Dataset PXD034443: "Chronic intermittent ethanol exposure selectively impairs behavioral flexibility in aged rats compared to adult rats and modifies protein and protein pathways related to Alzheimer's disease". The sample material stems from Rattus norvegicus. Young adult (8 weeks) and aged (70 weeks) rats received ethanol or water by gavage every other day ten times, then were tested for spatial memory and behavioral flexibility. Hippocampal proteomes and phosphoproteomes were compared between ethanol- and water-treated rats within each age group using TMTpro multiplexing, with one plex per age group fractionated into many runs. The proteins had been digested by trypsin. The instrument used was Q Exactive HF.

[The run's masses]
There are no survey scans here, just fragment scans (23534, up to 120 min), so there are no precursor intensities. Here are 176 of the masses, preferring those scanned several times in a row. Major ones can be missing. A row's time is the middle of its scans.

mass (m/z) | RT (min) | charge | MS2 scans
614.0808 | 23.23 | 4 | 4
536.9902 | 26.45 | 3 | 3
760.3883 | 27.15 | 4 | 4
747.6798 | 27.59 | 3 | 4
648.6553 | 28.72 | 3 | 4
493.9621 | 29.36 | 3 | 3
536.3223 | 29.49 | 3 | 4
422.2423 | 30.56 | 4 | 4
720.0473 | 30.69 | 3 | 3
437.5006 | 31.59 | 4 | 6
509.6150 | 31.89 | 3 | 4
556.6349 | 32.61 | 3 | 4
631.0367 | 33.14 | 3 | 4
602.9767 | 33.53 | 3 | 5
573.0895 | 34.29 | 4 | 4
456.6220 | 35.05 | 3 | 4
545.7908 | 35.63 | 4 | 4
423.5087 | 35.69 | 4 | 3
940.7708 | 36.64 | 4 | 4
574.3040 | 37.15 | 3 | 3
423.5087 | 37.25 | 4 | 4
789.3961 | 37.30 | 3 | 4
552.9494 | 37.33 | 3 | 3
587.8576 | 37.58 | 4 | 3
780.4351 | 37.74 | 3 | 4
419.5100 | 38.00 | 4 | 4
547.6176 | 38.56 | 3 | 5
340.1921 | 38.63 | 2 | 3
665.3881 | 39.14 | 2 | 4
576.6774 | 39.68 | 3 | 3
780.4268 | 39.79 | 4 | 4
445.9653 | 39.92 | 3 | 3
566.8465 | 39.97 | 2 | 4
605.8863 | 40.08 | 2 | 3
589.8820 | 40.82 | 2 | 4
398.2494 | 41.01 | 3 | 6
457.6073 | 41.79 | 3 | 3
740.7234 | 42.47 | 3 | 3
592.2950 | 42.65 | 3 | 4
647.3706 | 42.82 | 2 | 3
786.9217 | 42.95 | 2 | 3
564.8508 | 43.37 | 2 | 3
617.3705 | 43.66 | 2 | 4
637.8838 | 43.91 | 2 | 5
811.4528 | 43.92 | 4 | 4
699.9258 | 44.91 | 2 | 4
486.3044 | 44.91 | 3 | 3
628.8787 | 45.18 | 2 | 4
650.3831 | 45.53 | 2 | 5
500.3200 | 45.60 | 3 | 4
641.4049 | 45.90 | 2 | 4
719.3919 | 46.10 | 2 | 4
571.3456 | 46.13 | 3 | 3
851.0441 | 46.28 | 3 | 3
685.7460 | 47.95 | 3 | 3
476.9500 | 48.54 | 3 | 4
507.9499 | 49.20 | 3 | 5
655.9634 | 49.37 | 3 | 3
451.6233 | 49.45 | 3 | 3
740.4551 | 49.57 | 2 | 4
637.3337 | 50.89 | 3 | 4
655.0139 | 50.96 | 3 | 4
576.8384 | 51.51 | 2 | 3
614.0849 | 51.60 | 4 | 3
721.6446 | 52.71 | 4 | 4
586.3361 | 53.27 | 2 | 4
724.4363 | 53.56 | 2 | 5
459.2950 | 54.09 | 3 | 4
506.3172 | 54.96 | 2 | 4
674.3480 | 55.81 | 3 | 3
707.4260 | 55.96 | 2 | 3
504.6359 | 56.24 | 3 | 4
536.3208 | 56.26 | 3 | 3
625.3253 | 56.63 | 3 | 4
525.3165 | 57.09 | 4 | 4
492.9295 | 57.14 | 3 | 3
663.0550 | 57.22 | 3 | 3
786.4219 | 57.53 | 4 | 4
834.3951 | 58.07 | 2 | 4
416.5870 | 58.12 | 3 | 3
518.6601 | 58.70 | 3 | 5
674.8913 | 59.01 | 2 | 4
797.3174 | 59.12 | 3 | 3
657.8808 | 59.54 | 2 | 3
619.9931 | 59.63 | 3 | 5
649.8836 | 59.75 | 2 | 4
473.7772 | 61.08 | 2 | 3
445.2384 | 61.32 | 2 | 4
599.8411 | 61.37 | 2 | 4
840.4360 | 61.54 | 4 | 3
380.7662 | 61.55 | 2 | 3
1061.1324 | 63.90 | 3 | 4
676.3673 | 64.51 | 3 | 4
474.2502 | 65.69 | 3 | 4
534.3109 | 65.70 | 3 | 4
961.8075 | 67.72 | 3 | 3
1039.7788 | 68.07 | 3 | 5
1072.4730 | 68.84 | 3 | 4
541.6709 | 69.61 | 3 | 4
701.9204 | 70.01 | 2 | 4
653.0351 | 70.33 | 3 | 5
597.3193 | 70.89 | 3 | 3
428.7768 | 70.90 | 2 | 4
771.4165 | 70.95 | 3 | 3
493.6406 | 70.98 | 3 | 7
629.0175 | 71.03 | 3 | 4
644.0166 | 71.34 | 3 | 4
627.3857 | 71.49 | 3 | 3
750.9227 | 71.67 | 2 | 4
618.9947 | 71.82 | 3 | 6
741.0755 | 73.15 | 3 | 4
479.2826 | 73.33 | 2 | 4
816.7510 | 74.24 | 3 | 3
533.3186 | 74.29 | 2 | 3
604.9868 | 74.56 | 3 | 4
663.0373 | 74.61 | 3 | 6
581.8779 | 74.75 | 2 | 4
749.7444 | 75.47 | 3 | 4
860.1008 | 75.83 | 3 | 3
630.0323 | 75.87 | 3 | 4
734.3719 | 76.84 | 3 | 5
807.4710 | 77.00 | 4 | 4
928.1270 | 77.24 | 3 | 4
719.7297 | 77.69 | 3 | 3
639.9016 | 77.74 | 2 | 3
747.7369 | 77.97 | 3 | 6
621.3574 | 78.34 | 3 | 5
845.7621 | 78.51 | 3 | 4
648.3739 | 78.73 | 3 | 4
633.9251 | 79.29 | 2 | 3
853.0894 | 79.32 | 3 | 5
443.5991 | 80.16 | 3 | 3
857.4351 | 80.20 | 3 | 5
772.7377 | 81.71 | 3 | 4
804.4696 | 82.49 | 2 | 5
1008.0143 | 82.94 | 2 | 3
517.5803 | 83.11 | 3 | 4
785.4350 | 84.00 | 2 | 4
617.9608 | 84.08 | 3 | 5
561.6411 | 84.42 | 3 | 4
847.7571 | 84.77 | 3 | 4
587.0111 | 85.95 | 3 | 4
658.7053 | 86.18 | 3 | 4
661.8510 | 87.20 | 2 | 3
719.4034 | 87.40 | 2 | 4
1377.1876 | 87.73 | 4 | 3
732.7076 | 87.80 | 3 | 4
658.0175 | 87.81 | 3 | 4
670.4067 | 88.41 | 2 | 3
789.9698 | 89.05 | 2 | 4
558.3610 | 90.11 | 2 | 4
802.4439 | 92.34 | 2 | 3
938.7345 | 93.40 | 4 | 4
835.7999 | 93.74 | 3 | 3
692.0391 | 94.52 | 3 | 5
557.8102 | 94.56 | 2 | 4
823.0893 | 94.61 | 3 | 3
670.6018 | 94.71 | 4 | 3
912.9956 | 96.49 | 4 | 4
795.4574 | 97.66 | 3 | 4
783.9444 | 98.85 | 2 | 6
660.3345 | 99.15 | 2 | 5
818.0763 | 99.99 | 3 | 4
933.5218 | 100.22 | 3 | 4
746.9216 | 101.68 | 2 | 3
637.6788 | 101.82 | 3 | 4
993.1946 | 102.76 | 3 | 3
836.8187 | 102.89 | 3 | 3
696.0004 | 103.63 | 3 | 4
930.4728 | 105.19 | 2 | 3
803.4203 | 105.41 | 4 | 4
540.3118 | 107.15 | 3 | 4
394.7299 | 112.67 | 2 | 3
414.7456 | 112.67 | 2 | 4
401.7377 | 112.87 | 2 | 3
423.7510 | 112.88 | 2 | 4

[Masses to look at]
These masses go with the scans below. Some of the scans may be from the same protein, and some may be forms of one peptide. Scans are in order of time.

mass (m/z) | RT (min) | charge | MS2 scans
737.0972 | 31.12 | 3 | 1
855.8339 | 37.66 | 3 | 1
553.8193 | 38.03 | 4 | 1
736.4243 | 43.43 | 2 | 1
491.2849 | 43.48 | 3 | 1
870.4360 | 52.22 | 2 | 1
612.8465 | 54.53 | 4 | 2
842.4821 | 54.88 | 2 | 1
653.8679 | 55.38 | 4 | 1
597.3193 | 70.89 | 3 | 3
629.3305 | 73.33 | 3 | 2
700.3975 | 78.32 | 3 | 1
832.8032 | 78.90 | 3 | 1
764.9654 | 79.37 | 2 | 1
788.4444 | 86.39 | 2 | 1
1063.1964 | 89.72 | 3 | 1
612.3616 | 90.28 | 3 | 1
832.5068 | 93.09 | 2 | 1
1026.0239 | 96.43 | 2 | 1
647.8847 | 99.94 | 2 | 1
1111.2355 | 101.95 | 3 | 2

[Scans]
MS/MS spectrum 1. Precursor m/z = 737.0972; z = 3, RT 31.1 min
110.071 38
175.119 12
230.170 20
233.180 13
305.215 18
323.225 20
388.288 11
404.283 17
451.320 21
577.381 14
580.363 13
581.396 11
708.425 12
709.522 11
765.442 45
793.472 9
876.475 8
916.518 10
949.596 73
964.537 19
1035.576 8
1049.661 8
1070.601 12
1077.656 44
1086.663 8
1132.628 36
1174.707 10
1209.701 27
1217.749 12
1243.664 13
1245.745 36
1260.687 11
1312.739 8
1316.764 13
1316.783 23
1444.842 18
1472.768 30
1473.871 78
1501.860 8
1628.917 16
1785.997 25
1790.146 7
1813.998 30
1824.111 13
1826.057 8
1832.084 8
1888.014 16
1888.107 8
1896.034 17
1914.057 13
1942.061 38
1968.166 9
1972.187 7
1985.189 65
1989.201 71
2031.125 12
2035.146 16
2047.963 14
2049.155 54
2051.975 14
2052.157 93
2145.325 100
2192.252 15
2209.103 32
Annotation: 305.215 = cleaved tag, 451.320 = y1, 580.363 = y2, 708.425 = y3, 709.522 = a1, 765.442 = y4, 876.475 = y5-NH3, 949.596 = b3, 964.537 = y6, 1035.576 = y7, 1049.661 = a4, 1077.656 = b4, 1132.628 = y8, 1174.707 = b5, 1217.749 = a6, 1243.664 = y9-NH3, 1245.745 = b6, 1260.687 = y9, 1316.783 = b7, 1444.842 = b8, 1472.768 = y11, 1473.871 = a9, 1501.860 = b9
Best match: [+304.2071]-K[+304.2071]PDQPAAQGQEK[+304.2071], 99%

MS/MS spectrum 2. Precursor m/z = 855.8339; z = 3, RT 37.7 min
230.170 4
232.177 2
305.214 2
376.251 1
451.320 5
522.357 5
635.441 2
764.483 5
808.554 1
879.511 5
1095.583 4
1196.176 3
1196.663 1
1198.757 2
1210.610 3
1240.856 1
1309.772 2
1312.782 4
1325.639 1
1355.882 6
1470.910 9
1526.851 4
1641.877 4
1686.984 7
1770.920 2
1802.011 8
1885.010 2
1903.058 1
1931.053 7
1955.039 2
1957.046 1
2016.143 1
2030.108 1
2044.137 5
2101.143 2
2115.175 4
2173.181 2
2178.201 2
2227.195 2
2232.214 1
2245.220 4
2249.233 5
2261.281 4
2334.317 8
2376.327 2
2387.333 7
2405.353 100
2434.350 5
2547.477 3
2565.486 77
Annotation: 305.214 = cleaved tag, 376.251 = b1, 451.320 = y1, 522.357 = y2, 635.441 = y3, 764.483 = y4, 808.554 = b2, 879.511 = y5, 1095.583 = y7, 1210.610 = y8, 1240.856 = b3, 1325.639 = y9, 1355.882 = b4, 1470.910 = b5, 1686.984 = b7, 1802.011 = b8, 1903.058 = a9, 1931.053 = b9, 2016.143 = a10, 2044.137 = b10, 2115.175 = b11, 2565.486 = precursor
Best match: [+304.2071]-AK[+304.2071]K[+304.2071]DDTDDEIAK[+304.2071], 99%

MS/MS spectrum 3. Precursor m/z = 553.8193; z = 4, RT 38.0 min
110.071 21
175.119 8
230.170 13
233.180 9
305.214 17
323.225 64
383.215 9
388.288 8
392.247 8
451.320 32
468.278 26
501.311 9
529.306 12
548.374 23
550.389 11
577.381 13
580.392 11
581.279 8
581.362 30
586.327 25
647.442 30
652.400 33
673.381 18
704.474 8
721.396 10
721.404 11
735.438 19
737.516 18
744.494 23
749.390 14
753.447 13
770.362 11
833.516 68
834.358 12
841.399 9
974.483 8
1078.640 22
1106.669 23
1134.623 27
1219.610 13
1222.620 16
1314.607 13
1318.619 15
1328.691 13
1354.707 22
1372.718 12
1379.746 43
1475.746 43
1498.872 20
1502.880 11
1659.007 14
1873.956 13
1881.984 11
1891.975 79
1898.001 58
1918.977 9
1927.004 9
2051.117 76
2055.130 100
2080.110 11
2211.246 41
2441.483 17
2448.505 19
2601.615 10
Annotation: 305.214 = cleaved tag, 451.320 = y1, 548.374 = y2, 704.474 = y3, 737.516 = b1, 833.516 = y4, 1078.640 = b4, 1134.623 = y6, 1379.746 = b6, 1475.746 = y9
Best match: [+304.2071]-K[+304.2071]PEDWDERPK[+304.2071], 99%

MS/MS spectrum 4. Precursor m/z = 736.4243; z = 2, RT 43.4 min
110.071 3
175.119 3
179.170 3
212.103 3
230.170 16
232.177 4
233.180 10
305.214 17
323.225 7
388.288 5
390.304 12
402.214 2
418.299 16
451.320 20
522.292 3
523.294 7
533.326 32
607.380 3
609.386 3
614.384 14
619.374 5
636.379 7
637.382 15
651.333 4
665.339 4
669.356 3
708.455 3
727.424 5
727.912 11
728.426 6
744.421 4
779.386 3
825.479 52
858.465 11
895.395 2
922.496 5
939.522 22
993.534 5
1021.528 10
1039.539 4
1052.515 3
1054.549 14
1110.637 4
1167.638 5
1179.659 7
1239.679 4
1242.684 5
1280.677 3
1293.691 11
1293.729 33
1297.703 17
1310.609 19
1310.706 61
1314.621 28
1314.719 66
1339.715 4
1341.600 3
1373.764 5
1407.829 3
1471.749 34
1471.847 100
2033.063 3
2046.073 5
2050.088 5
Annotation: 305.214 = cleaved tag, 390.304 = a1, 418.299 = b1, 451.320 = y1, 533.326 = b2, 614.384 = y2, 619.374 = a3, 727.424 = precursor-H2O 2+, 727.912 = precursor-NH3 2+, 728.426 = y3, 744.421 = b4, 825.479 = y4, 858.465 = b5, 922.496 = y5-NH3, 939.522 = y5, 993.534 = a6, 1021.528 = b6, 1054.549 = y6, 1471.847 = precursor
Best match: [+304.2071]-IDNPNYK[+304.2071], 99%

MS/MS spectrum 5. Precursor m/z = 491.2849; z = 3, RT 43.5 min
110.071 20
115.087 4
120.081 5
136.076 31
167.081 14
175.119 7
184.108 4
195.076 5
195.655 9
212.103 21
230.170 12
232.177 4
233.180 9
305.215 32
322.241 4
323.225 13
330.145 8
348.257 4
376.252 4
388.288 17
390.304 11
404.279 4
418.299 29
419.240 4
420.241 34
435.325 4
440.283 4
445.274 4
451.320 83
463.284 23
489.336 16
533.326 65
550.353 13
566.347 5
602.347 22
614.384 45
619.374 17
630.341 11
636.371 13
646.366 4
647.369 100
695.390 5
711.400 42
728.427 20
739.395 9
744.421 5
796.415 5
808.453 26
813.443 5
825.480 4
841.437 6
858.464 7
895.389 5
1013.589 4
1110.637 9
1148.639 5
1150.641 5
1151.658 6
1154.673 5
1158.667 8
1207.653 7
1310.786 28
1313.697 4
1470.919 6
The same neutral mass as scan 4, at another charge and at about the same time. The peaks in common include that scan's b1, b2, b4, b5, y1, y2, y3 and y4.
Annotation: 136.076 = immonium Y, 184.108 = int(NP-CO), 212.103 = int(NP), 305.215 = cleaved tag, 390.304 = a1, 418.299 = b1, 451.320 = y1, 533.326 = b2, 614.384 = y2, 619.374 = a3, 630.341 = b3-NH3, 647.369 = b3, 711.400 = y3-NH3, 728.427 = y3, 744.421 = b4, 808.453 = y4-NH3, 825.480 = y4, 841.437 = b5-NH3, 858.464 = b5
Best match: [+304.2071]-IDNPNYK[+304.2071], 99%

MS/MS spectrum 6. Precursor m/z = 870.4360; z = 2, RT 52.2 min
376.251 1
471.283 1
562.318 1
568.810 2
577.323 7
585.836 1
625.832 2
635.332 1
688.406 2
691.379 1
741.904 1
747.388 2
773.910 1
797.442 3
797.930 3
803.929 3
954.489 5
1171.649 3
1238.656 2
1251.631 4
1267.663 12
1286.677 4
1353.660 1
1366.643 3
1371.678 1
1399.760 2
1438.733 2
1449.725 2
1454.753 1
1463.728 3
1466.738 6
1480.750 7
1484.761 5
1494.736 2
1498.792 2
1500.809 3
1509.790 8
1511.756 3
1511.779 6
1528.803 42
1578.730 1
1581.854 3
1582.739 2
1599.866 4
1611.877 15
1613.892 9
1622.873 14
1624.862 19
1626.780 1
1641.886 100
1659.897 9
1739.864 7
Annotation: 376.251 = b1, 471.283 = b6-H3PO4 2+, 577.323 = b8-H3PO4 2+, 688.406 = b4-H3PO4, 691.379 = b10-H3PO4 2+, 954.489 = y8, 1251.631 = b8, 1366.643 = b9, 1739.864 = precursor
Best match: [+304.2071]-ASS[+79.9663]RPRPDDLEI, 45%; alternatively [+304.2071]-AS[+79.9663]SRPRPDDLEI, 45%
The doubt is over which residue is modified.

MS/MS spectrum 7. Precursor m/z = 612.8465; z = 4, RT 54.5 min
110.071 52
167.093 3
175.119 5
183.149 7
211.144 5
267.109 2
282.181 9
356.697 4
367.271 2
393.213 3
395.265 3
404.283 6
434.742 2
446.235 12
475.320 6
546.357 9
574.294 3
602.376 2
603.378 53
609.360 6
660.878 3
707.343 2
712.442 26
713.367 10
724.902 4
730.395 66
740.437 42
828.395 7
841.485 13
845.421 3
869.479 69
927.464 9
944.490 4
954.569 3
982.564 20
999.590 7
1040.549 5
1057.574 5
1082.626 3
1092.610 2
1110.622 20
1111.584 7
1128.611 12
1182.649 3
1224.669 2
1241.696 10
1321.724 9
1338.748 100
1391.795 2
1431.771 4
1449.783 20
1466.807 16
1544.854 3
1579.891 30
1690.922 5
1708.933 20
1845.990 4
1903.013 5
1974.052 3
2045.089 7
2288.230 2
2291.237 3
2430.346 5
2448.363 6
Annotation: 110.071 = immonium H, 175.119 = y1, 183.149 = int(PL-CO), 211.144 = int(PL), 267.109 = int(HE), 282.181 = int(PLA), 356.697 = y6-H2O 2+, 395.265 = int(PLAI), 404.283 = b1, 446.235 = y4, 475.320 = b2, 546.357 = b3, 603.378 = b4, 609.360 = int(PLAIVD), 660.878 = b10 2+, 712.442 = a5, 713.367 = y6-NH3, 724.902 = y13-H2O 2+, 730.395 = y6, 740.437 = b5, 828.395 = y7-NH3, 841.485 = a6, 845.421 = y7, 869.479 = b6, 927.464 = y8-NH3, 944.490 = y8, 954.569 = a7, 982.564 = b7, 1040.549 = y9-NH3, 1057.574 = y9, 1082.626 = a8, 1092.610 = b8-H2O, 1110.622 = b8, 1111.584 = y10-NH3, 1128.611 = y10, 1224.669 = y11-NH3, 1241.696 = y11, 1321.724 = y12-NH3, 1338.748 = y12, 1391.795 = b11, 1449.783 = y13-NH3, 1466.807 = y13, 1579.891 = y14, 1690.922 = y15-H2O, 1708.933 = y15, 1845.990 = y16, 1903.013 = y17, 1974.052 = y18, 2045.089 = y19, 2448.363 = precursor
Best match: [+304.2071]-VAAGHELQPLAIVDQRPSSR, 99%

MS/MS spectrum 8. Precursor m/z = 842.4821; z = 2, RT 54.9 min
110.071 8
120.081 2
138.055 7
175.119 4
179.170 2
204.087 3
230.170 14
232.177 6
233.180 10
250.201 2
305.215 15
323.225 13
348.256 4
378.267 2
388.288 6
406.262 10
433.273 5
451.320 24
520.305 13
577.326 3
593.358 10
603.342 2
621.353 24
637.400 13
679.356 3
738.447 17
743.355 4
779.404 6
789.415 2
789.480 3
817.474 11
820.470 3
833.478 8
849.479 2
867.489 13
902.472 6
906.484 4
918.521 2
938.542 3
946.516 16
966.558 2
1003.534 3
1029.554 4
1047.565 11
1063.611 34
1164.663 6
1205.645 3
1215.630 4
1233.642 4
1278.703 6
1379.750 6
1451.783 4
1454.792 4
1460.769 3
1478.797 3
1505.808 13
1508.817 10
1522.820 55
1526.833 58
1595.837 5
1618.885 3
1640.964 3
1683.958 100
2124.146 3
Annotation: 305.215 = cleaved tag, 378.267 = a1, 406.262 = b1, 451.320 = y1, 520.305 = b2, 593.358 = a3, 603.342 = b3-H2O, 621.353 = b3, 637.400 = y2, 738.447 = y3, 789.480 = a5, 817.474 = b5, 833.478 = precursor-H2O 2+, 849.479 = y4-H2O, 867.489 = y4, 918.521 = a6, 946.516 = b6, 966.558 = y5, 1029.554 = b7-H2O, 1047.565 = b7, 1063.611 = y6, 1164.663 = y7, 1205.645 = a8, 1215.630 = b8-H2O, 1233.642 = b8, 1278.703 = y8, 1683.958 = precursor
Best match: [+304.2071]-TNTPVETWK[+304.2071], 99%

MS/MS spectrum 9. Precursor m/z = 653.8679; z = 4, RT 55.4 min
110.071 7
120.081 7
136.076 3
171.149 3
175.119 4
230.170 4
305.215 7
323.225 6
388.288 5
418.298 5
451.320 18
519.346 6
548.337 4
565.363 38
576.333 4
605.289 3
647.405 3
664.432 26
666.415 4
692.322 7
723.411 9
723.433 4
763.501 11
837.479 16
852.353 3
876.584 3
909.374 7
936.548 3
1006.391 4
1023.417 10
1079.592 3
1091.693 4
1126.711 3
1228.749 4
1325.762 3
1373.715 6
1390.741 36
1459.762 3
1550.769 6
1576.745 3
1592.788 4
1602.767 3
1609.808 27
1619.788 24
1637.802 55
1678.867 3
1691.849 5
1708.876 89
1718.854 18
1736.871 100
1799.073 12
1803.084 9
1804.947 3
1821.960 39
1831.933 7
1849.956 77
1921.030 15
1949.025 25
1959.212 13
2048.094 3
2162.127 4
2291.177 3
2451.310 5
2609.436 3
Annotation: 120.081 = immonium F, 305.215 = cleaved tag, 451.320 = y1, 548.337 = y2-NH3, 565.363 = y2, 647.405 = y3-NH3, 664.432 = y3, 723.411 = b3, 763.501 = y4, 876.584 = y5, 1079.592 = b6, 1373.715 = b9-NH3, 1390.741 = b9, 1550.769 = b10, 1609.808 = a11, 1619.788 = b11-H2O, 1637.802 = b11, 1708.876 = a12, 1718.854 = b12-H2O, 1736.871 = b12, 1821.960 = a13, 1831.933 = b13-H2O, 1849.956 = b13, 1921.030 = a14, 1949.025 = b14, 2048.094 = b15, 2162.127 = b16
Best match: [+304.2071]-RFDAERPVDC[+57.0215]SVIVVNK[+304.2071], 99%

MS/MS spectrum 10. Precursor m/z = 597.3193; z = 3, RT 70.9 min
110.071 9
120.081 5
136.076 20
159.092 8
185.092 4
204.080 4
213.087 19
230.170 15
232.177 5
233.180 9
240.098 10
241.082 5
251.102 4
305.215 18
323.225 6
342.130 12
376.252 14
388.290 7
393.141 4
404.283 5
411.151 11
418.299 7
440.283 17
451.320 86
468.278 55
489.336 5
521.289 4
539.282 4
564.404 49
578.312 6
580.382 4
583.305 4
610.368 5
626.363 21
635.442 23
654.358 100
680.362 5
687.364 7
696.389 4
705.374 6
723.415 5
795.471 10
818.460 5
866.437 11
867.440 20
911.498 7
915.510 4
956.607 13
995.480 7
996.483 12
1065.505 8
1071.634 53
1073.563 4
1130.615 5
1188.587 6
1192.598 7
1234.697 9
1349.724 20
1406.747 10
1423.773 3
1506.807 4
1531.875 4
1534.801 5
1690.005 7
Annotation: 136.076 = immonium Y, 159.092 = immonium W, 185.092 = int(PD-CO), 213.087 = int(PD), 305.215 = cleaved tag, 342.130 = int(PDE), 440.283 = a1, 451.320 = y1, 468.278 = b1, 564.404 = y2, 626.363 = a2, 635.442 = y3, 654.358 = b2, 723.415 = a3, 795.471 = y4, 866.437 = b4, 995.480 = b5
Best match: [+304.2071]-YWPDEC[+57.0215]ALK[+304.2071], 99%

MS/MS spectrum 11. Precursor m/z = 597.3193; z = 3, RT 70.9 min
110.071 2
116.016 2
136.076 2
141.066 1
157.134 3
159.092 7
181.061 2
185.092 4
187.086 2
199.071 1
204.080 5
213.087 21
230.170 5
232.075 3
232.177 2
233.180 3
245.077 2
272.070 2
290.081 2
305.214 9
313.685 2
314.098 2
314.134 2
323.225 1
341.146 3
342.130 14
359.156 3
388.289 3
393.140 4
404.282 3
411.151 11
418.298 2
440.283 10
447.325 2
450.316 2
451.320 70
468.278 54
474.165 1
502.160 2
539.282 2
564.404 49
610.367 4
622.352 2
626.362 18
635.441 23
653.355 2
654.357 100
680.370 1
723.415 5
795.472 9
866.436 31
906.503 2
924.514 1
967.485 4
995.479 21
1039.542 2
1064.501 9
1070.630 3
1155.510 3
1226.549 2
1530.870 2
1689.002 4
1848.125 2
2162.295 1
Same precursor as scan 10 and at about the same time. The peaks in common include scan 10's b1, b2, b4, b5, y1, y2, y3 and y4.
Annotation: 136.076 = immonium Y, 159.092 = immonium W, 185.092 = int(PD-CO), 204.080 = int(C[+57.0215]A-CO), 213.087 = int(PD), 232.075 = int(C[+57.0215]A), 245.077 = int(DE), 272.070 = int(EC[+57.0215]-H2O), 290.081 = int(EC[+57.0215]), 305.214 = cleaved tag, 342.130 = int(PDE), 440.283 = a1, 451.320 = y1, 468.278 = b1, 502.160 = int(PDEC[+57.0215]), 564.404 = y2, 626.362 = a2, 635.441 = y3, 654.357 = b2, 723.415 = a3, 795.472 = y4, 866.436 = b4, 906.503 = y5-H2O, 924.514 = y5, 967.485 = a5, 995.479 = b5, 1039.542 = y6, 1155.510 = b6, 1226.549 = b7
Best match: [+304.2071]-YWPDEC[+57.0215]ALK[+304.2071], 99%

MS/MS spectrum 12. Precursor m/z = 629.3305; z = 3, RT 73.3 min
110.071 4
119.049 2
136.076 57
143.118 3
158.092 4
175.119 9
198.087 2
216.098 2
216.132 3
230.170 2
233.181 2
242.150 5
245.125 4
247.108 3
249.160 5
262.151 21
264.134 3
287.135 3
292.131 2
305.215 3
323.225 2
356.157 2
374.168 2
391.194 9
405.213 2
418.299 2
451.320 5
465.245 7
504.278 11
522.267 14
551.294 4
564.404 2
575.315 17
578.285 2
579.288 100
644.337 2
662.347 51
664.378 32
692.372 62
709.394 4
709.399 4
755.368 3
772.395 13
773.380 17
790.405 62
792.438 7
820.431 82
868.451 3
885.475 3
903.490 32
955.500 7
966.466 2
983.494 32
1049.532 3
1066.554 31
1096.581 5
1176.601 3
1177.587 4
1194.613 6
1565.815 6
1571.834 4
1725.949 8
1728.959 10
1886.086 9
Annotation: 136.076 = immonium Y, 158.092 = y1-NH3, 175.119 = y1, 198.087 = int(QS-H2O), 216.098 = int(QS), 242.150 = int(IQ), 245.125 = y2-NH3, 262.151 = y2, 264.134 = int(QY-CO), 287.135 = int(QSA), 292.131 = int(QY), 305.215 = cleaved tag, 374.168 = y3-NH3, 391.194 = y3, 405.213 = int(IQY), 465.245 = b1, 504.278 = y4, 522.267 = b2, 551.294 = a3, 575.315 = y5, 579.288 = b3, 644.337 = y6-H2O, 662.347 = y6, 664.378 = a4, 692.372 = b4, 772.395 = y7-H2O, 773.380 = y7-NH3, 790.405 = y7, 792.438 = a5, 820.431 = b5, 885.475 = y8-H2O, 903.490 = y8, 955.500 = a6, 966.466 = b6-NH3, 983.494 = b6, 1049.532 = y9-NH3, 1066.554 = y9, 1096.581 = b7, 1176.601 = y10-H2O, 1177.587 = y10-NH3, 1194.613 = y10
Best match: [+304.2071]-C[+57.0215]GGIQYLQSAIESR, 99%

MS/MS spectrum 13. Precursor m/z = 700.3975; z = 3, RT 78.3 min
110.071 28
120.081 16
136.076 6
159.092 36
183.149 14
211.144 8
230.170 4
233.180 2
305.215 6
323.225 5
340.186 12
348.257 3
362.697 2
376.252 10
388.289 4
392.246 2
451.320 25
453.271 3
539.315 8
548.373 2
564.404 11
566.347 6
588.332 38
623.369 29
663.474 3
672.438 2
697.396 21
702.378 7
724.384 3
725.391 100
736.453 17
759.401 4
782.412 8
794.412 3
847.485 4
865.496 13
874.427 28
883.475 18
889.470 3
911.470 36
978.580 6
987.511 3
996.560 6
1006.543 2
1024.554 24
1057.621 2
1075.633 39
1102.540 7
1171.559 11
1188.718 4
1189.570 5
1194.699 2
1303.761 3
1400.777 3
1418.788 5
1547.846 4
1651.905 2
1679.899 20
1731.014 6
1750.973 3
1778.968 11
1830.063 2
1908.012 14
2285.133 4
Annotation: 110.071 = immonium H, 159.092 = immonium W, 183.149 = int(LP-CO), 211.144 = int(LP), 305.215 = cleaved tag, 340.186 = int(PLE), 348.257 = a1, 376.252 = b1, 451.320 = y1, 453.271 = int(LPLE), 566.347 = y2, 588.332 = b3, 623.369 = y3, 697.396 = a4, 725.391 = b4, 736.453 = y4, 847.485 = y5-H2O, 865.496 = y5, 883.475 = a5, 911.470 = b5, 978.580 = y6, 996.560 = a6, 1006.543 = b6-H2O, 1024.554 = b6, 1057.621 = y7-H2O, 1075.633 = y7, 1188.718 = y8
Best match: [+304.2071]-APDHWLPLEIGDK[+304.2071], 99%

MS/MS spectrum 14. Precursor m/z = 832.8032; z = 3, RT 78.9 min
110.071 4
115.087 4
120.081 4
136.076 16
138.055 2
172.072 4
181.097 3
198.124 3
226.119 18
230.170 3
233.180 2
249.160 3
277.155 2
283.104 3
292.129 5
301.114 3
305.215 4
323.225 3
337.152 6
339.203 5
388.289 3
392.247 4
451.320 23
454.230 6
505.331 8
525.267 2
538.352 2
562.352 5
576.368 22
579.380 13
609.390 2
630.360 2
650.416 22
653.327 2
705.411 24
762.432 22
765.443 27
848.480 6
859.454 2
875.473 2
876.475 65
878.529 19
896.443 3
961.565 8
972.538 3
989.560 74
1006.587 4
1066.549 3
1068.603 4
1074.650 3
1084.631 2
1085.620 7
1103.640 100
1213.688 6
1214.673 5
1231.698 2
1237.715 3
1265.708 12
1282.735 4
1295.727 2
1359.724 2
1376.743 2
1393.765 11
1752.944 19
Annotation: 136.076 = immonium Y, 172.072 = int(GN), 198.124 = int(QP-CO), 226.119 = int(QP), 249.160 = int(LY-CO), 277.155 = int(LY), 283.104 = int(EGN-H2O), 292.129 = int(YQ), 301.114 = int(EGN), 305.215 = cleaved tag, 339.203 = int(PQL), 392.247 = b1, 451.320 = y1, 454.230 = int(PQLD), 505.331 = b2, 525.267 = int(PQLDA), 562.352 = y2-NH3, 576.368 = b3, 579.380 = y2, 650.416 = y3, 653.327 = int(PQLDAQ), 705.411 = b4, 762.432 = b5, 765.443 = y4, 848.480 = a6, 859.454 = b6-NH3, 876.475 = b6, 878.529 = y5, 961.565 = a7, 972.538 = b7-NH3, 989.560 = b7, 1006.587 = y6, 1084.631 = b8-H2O, 1085.620 = b8-NH3, 1103.640 = y7, 1213.688 = y8-H2O, 1214.673 = y8-NH3, 1231.698 = y8, 1237.715 = a9, 1265.708 = b9, 1376.743 = b10-NH3, 1393.765 = b10
Best match: [+304.2071]-SLAEGNLLYQPQLDAQK[+304.2071], 99%

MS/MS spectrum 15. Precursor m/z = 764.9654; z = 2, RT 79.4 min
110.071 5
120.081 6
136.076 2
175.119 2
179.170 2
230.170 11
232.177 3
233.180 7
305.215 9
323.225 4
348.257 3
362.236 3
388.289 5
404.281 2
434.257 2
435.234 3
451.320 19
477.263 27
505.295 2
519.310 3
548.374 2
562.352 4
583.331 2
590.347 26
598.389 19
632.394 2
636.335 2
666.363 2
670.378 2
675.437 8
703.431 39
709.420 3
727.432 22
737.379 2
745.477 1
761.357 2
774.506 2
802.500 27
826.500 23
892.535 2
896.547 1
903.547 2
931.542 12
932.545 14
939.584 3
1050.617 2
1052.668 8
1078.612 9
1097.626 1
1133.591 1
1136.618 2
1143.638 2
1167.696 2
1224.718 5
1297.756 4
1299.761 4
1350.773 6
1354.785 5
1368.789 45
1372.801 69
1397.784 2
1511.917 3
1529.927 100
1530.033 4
Annotation: 120.081 = immonium F, 305.215 = cleaved tag, 362.236 = b1, 451.320 = y1, 477.263 = b2, 562.352 = a3, 590.347 = b3, 598.389 = y2, 675.437 = a4, 703.431 = b4, 709.420 = y3-H2O, 727.432 = y3, 774.506 = a5, 802.500 = b5, 826.500 = y4, 903.547 = a6, 931.542 = b6, 932.545 = b6 M+1, 939.584 = y5, 1050.617 = a7, 1052.668 = y6, 1078.612 = b7, 1167.696 = y7
Best match: [+304.2071]-GDLIVEFK[+304.2071], 99%

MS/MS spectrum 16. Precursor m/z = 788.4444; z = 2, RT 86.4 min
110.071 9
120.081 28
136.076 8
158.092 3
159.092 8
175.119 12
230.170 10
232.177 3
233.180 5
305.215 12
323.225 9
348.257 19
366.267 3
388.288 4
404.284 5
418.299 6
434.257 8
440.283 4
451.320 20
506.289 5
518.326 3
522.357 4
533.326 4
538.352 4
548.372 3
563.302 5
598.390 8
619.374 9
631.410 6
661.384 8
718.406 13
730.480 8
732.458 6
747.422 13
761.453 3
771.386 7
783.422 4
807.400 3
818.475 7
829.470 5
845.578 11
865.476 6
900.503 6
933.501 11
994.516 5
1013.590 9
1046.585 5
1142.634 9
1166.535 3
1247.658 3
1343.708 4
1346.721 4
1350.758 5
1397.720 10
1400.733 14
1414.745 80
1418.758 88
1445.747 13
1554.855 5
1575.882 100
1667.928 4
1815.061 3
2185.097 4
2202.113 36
Annotation: 158.092 = y1-NH3, 159.092 = immonium W, 175.119 = y1, 305.215 = cleaved tag, 434.257 = b1, 563.302 = b2, 747.422 = b4, 829.470 = y6, 900.503 = y7, 933.501 = b5, 1013.590 = y8, 1046.585 = b6, 1142.634 = y9, 1575.882 = precursor
Best match: [+304.2071]-EELAWLQNLR, 90%
Apparently also in the isolation window: [+304.2071]-LSEK[+304.2071]ETEELMAWMR (3+), giving 807.400 = y6, 1166.535 = y9, 1554.855 = b8, 1667.928 = b9

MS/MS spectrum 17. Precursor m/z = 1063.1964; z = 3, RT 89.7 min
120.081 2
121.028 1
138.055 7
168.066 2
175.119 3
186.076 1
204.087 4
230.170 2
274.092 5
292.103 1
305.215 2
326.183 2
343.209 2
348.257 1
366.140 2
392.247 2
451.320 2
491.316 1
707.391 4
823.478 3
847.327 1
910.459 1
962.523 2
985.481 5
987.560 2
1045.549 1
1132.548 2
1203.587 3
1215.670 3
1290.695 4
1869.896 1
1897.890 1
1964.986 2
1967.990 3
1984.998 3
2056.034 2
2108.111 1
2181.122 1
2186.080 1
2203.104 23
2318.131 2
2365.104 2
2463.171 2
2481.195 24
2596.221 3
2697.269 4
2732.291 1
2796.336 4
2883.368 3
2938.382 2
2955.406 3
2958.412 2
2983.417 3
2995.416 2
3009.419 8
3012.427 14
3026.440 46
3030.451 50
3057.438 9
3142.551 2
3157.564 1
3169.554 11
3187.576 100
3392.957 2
Annotation: no assignments
Best match: not identified

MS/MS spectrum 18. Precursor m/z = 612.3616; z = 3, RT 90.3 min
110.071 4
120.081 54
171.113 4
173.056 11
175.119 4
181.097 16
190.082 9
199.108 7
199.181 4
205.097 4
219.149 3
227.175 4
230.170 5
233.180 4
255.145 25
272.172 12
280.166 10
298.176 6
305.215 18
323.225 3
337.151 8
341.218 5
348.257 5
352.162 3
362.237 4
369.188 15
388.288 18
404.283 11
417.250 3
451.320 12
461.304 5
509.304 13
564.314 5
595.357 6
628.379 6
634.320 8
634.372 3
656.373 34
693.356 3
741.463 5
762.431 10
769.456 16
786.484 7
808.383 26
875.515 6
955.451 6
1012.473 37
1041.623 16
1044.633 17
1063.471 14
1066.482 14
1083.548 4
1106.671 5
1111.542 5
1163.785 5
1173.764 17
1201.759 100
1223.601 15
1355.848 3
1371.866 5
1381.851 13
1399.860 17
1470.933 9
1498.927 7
Annotation: 120.081 = immonium F, 171.113 = int(PT-CO), 173.056 = y2-NH3, 181.097 = int(PT-H2O), 190.082 = y2, 199.108 = int(PT), 205.097 = int(FG), 280.166 = int(PTV-H2O), 298.176 = int(PTV), 305.215 = cleaved tag, 337.151 = y3, 362.237 = b1, 509.304 = b2, 628.379 = a3, 634.320 = y6, 656.373 = b3, 741.463 = a4, 769.456 = b4, 1173.764 = a5, 1201.759 = b5, 1371.866 = a7, 1381.851 = b7-H2O, 1399.860 = b7, 1470.933 = a8, 1498.927 = b8
Best match: [+304.2071]-GFFIK[+304.2071]PTVFGN, 99%

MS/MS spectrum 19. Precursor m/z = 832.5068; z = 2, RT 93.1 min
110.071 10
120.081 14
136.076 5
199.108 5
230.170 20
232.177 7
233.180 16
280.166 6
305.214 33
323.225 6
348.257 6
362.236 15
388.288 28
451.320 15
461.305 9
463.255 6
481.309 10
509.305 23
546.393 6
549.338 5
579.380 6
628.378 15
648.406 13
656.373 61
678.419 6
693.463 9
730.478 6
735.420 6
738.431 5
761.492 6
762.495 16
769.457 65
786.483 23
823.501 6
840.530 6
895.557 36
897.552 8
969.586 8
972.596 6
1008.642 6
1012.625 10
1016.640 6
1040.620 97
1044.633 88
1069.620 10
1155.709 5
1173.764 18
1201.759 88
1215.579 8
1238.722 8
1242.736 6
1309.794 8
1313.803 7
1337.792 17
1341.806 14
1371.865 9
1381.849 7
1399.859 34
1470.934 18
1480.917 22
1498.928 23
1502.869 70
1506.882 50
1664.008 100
Against scan 18, the neutral mass is about 171.06 Da lighter. Shared peaks include scan 18's b1, b2, b3, b4, b5, b7 and b8. Moved by the same mass: scan 18's y6 to 463.255 (y4 here).
Annotation: 120.081 = immonium F, 305.214 = cleaved tag, 362.236 = b1, 463.255 = y4, 481.309 = a2, 509.305 = b2, 628.378 = a3, 656.373 = b3, 693.463 = int(FIK[+304.2071]), 730.478 = int(K[+304.2071]PTV), 769.457 = b4, 823.501 = precursor-H2O 2+, 840.530 = int(FFIK[+304.2071]), 895.557 = y5, 1008.642 = y6, 1155.709 = y7, 1173.764 = a5, 1201.759 = b5, 1371.865 = a7, 1381.849 = b7-H2O, 1399.859 = b7, 1470.934 = a8, 1480.917 = b8-H2O, 1498.928 = b8, 1664.008 = precursor
Best match: [+304.2071]-GFFIK[+304.2071]PTVF, 99%

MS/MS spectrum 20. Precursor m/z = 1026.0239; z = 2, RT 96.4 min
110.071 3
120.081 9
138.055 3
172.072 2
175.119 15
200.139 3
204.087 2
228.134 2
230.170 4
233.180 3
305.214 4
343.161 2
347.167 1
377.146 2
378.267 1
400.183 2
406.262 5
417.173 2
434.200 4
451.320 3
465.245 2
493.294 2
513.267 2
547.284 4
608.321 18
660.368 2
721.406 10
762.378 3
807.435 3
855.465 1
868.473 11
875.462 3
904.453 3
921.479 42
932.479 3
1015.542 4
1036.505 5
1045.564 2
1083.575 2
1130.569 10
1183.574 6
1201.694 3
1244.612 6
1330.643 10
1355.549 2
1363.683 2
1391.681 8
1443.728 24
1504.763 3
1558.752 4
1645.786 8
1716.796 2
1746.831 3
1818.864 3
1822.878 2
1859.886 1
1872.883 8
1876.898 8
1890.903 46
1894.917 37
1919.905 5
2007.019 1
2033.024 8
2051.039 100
Annotation: 120.081 = immonium F, 175.119 = y1, 305.214 = cleaved tag, 347.167 = y3, 377.146 = int(FDN), 378.267 = a1, 406.262 = b1, 417.173 = y4-NH3, 434.200 = y4, 493.294 = b2, 547.284 = y5, 608.321 = b3, 660.368 = y6, 721.406 = b4, 807.435 = y7, 868.473 = b5, 904.453 = y8-NH3, 921.479 = y8, 1015.542 = b6, 1036.505 = y9, 1130.569 = b7, 1183.574 = y10, 1244.612 = b8, 1330.643 = y11, 1363.683 = a9, 1391.681 = b9, 1443.728 = y12, 1504.763 = b10, 1558.752 = y13, 1645.786 = y14, 2051.039 = precursor
Best match: [+304.2071]-TSDIFFDNFIISGDR, 99%

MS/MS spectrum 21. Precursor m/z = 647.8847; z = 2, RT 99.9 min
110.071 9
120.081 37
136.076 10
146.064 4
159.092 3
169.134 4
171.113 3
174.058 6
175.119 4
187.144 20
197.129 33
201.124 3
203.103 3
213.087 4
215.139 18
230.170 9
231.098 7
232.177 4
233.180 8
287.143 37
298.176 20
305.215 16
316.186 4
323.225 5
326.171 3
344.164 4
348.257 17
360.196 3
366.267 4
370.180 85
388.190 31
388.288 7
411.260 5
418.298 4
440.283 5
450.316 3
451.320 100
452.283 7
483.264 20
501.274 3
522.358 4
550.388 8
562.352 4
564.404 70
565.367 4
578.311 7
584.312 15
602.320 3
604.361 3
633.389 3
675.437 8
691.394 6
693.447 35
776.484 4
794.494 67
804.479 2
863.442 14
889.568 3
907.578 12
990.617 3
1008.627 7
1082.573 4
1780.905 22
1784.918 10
Annotation: 146.064 = a1, 174.058 = b1, 187.144 = int(IT-CO), 197.129 = int(IT-H2O), 203.103 = int(TE-CO), 213.087 = int(TE-H2O), 215.139 = int(IT), 231.098 = int(TE), 287.143 = b2, 298.176 = int(TLT-H2O), 305.215 = cleaved tag, 316.186 = int(TLT), 360.196 = a3, 370.180 = b3-H2O, 388.190 = b3, 451.320 = y1, 483.264 = b4-H2O, 501.274 = b4, 564.404 = y2, 584.312 = b5-H2O, 602.320 = b5, 675.437 = y3-H2O, 693.447 = y3, 776.484 = y4-H2O, 794.494 = y4, 889.568 = y5-H2O, 907.578 = y5, 990.617 = y6-H2O, 1008.627 = y6
Best match: [+42.0106]-MITLTELK[+304.2071], 99%

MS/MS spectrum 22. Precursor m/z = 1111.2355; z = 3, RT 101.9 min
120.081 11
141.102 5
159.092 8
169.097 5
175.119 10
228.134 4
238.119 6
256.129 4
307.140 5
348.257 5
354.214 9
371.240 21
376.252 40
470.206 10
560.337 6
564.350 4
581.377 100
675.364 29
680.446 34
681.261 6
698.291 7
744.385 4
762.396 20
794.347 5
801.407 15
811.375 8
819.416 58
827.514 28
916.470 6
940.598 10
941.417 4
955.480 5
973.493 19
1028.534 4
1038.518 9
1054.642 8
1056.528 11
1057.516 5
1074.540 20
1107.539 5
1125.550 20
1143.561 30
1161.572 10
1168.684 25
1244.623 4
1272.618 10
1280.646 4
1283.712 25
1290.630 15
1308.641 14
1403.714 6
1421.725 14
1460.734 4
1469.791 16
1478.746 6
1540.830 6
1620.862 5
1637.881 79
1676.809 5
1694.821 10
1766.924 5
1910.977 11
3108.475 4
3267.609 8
Annotation: 120.081 = immonium F, 141.102 = int(PA-CO), 159.092 = immonium W, 169.097 = int(PA), 175.119 = y1, 228.134 = int(NL), 238.119 = int(PGT-H2O), 256.129 = int(PGT), 348.257 = a1, 354.214 = y3-NH3, 371.240 = y3, 376.252 = b1, 470.206 = int(PAWD), 560.337 = b3, 564.350 = y5-NH3, 581.377 = y5, 675.364 = b4, 680.446 = y6, 698.291 = int(PAWDNN), 744.385 = b5-H2O, 762.396 = b5, 801.407 = b6-H2O, 819.416 = b6, 827.514 = y7, 916.470 = b7, 940.598 = y8, 955.480 = b8-H2O, 973.493 = b8, 1054.642 = y9, 1056.528 = b9-H2O, 1074.540 = b9, 1143.561 = b10-H2O, 1161.572 = b10, 1168.684 = y10, 1280.646 = a11, 1283.712 = y11, 1290.630 = b11-H2O, 1308.641 = b11, 1403.714 = b12-H2O, 1421.725 = b12, 1460.734 = b13-H2O, 1469.791 = y12, 1478.746 = b13, 1540.830 = y13, 1620.862 = y14-NH3, 1637.881 = y14, 1676.809 = b15-H2O, 1694.821 = b15, 1766.924 = y15, 1910.977 = y17
Best match: [+304.2071]-APSDSGPGTSFLGSEPAWDNNLFVPLPVR, 99%

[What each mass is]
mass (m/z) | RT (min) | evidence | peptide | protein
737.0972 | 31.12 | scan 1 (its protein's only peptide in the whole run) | [+304.2071]-K[+304.2071]PDQPAAQGQEK[+304.2071] | Dhx37 (rests on one peptide)
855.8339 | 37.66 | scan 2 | [+304.2071]-AK[+304.2071]K[+304.2071]DDTDDEIAK[+304.2071] | Canx
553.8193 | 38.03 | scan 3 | [+304.2071]-K[+304.2071]PEDWDERPK[+304.2071] | Canx
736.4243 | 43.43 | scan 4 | [+304.2071]-IDNPNYK[+304.2071] | Canx
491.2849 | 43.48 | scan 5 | [+304.2071]-IDNPNYK[+304.2071] | Canx
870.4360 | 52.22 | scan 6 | [+304.2071]-ASS[+79.9663]RPRPDDLEI (site uncertain) | Gja1
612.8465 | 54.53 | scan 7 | [+304.2071]-VAAGHELQPLAIVDQRPSSR | Gja1
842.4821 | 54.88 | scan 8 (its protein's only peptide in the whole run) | [+304.2071]-TNTPVETWK[+304.2071] | Elapor1 (rests on one peptide)
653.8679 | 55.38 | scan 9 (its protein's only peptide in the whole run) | [+304.2071]-RFDAERPVDC[+57.0215]SVIVVNK[+304.2071] | Ncoa5 (rests on one peptide)
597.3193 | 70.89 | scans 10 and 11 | [+304.2071]-YWPDEC[+57.0215]ALK[+304.2071] | Ptpn11
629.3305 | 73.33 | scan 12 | [+304.2071]-C[+57.0215]GGIQYLQSAIESR | Myo6
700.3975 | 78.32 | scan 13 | [+304.2071]-APDHWLPLEIGDK[+304.2071] | Lipt1
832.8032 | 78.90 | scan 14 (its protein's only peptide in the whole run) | [+304.2071]-SLAEGNLLYQPQLDAQK[+304.2071] | Vps37b (rests on one peptide)
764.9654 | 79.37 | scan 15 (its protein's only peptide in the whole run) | [+304.2071]-GDLIVEFK[+304.2071] | Dnajb5 (rests on one peptide)
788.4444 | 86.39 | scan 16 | [+304.2071]-EELAWLQNLR | Tex10
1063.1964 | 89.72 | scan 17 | unassigned | -
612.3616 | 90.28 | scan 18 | [+304.2071]-GFFIK[+304.2071]PTVFGN | Aldh1b1
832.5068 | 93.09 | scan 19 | [+304.2071]-GFFIK[+304.2071]PTVF | Aldh1b1
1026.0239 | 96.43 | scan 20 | [+304.2071]-TSDIFFDNFIISGDR | Canx
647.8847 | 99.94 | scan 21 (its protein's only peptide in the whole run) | [+42.0106]-MITLTELK[+304.2071] | Lrrc8b (rests on one peptide)
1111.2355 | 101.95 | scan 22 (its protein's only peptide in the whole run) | [+304.2071]-APSDSGPGTSFLGSEPAWDNNLFVPLPVR | Phyhd1 (rests on one peptide)

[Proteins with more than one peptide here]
- Scans 2, 3, 4, 5 and 20: 4 peptides of Calnexin (Canx, P35565). These scans cover residues 89-100, 284-293, 375-381 and 431-445 of its 591 residues.
- Scans 6 and 7: 2 peptides of Gap junction alpha-1 protein (Gja1, P08050). These scans cover residues 347-366 and 371-382 of its 382 residues.
- Scans 18 and 19: 2 peptides of Aldehyde dehydrogenase X, mitochondrial (Aldh1b1, Q66HF8). These scans cover residues 397-407 of its 519 residues.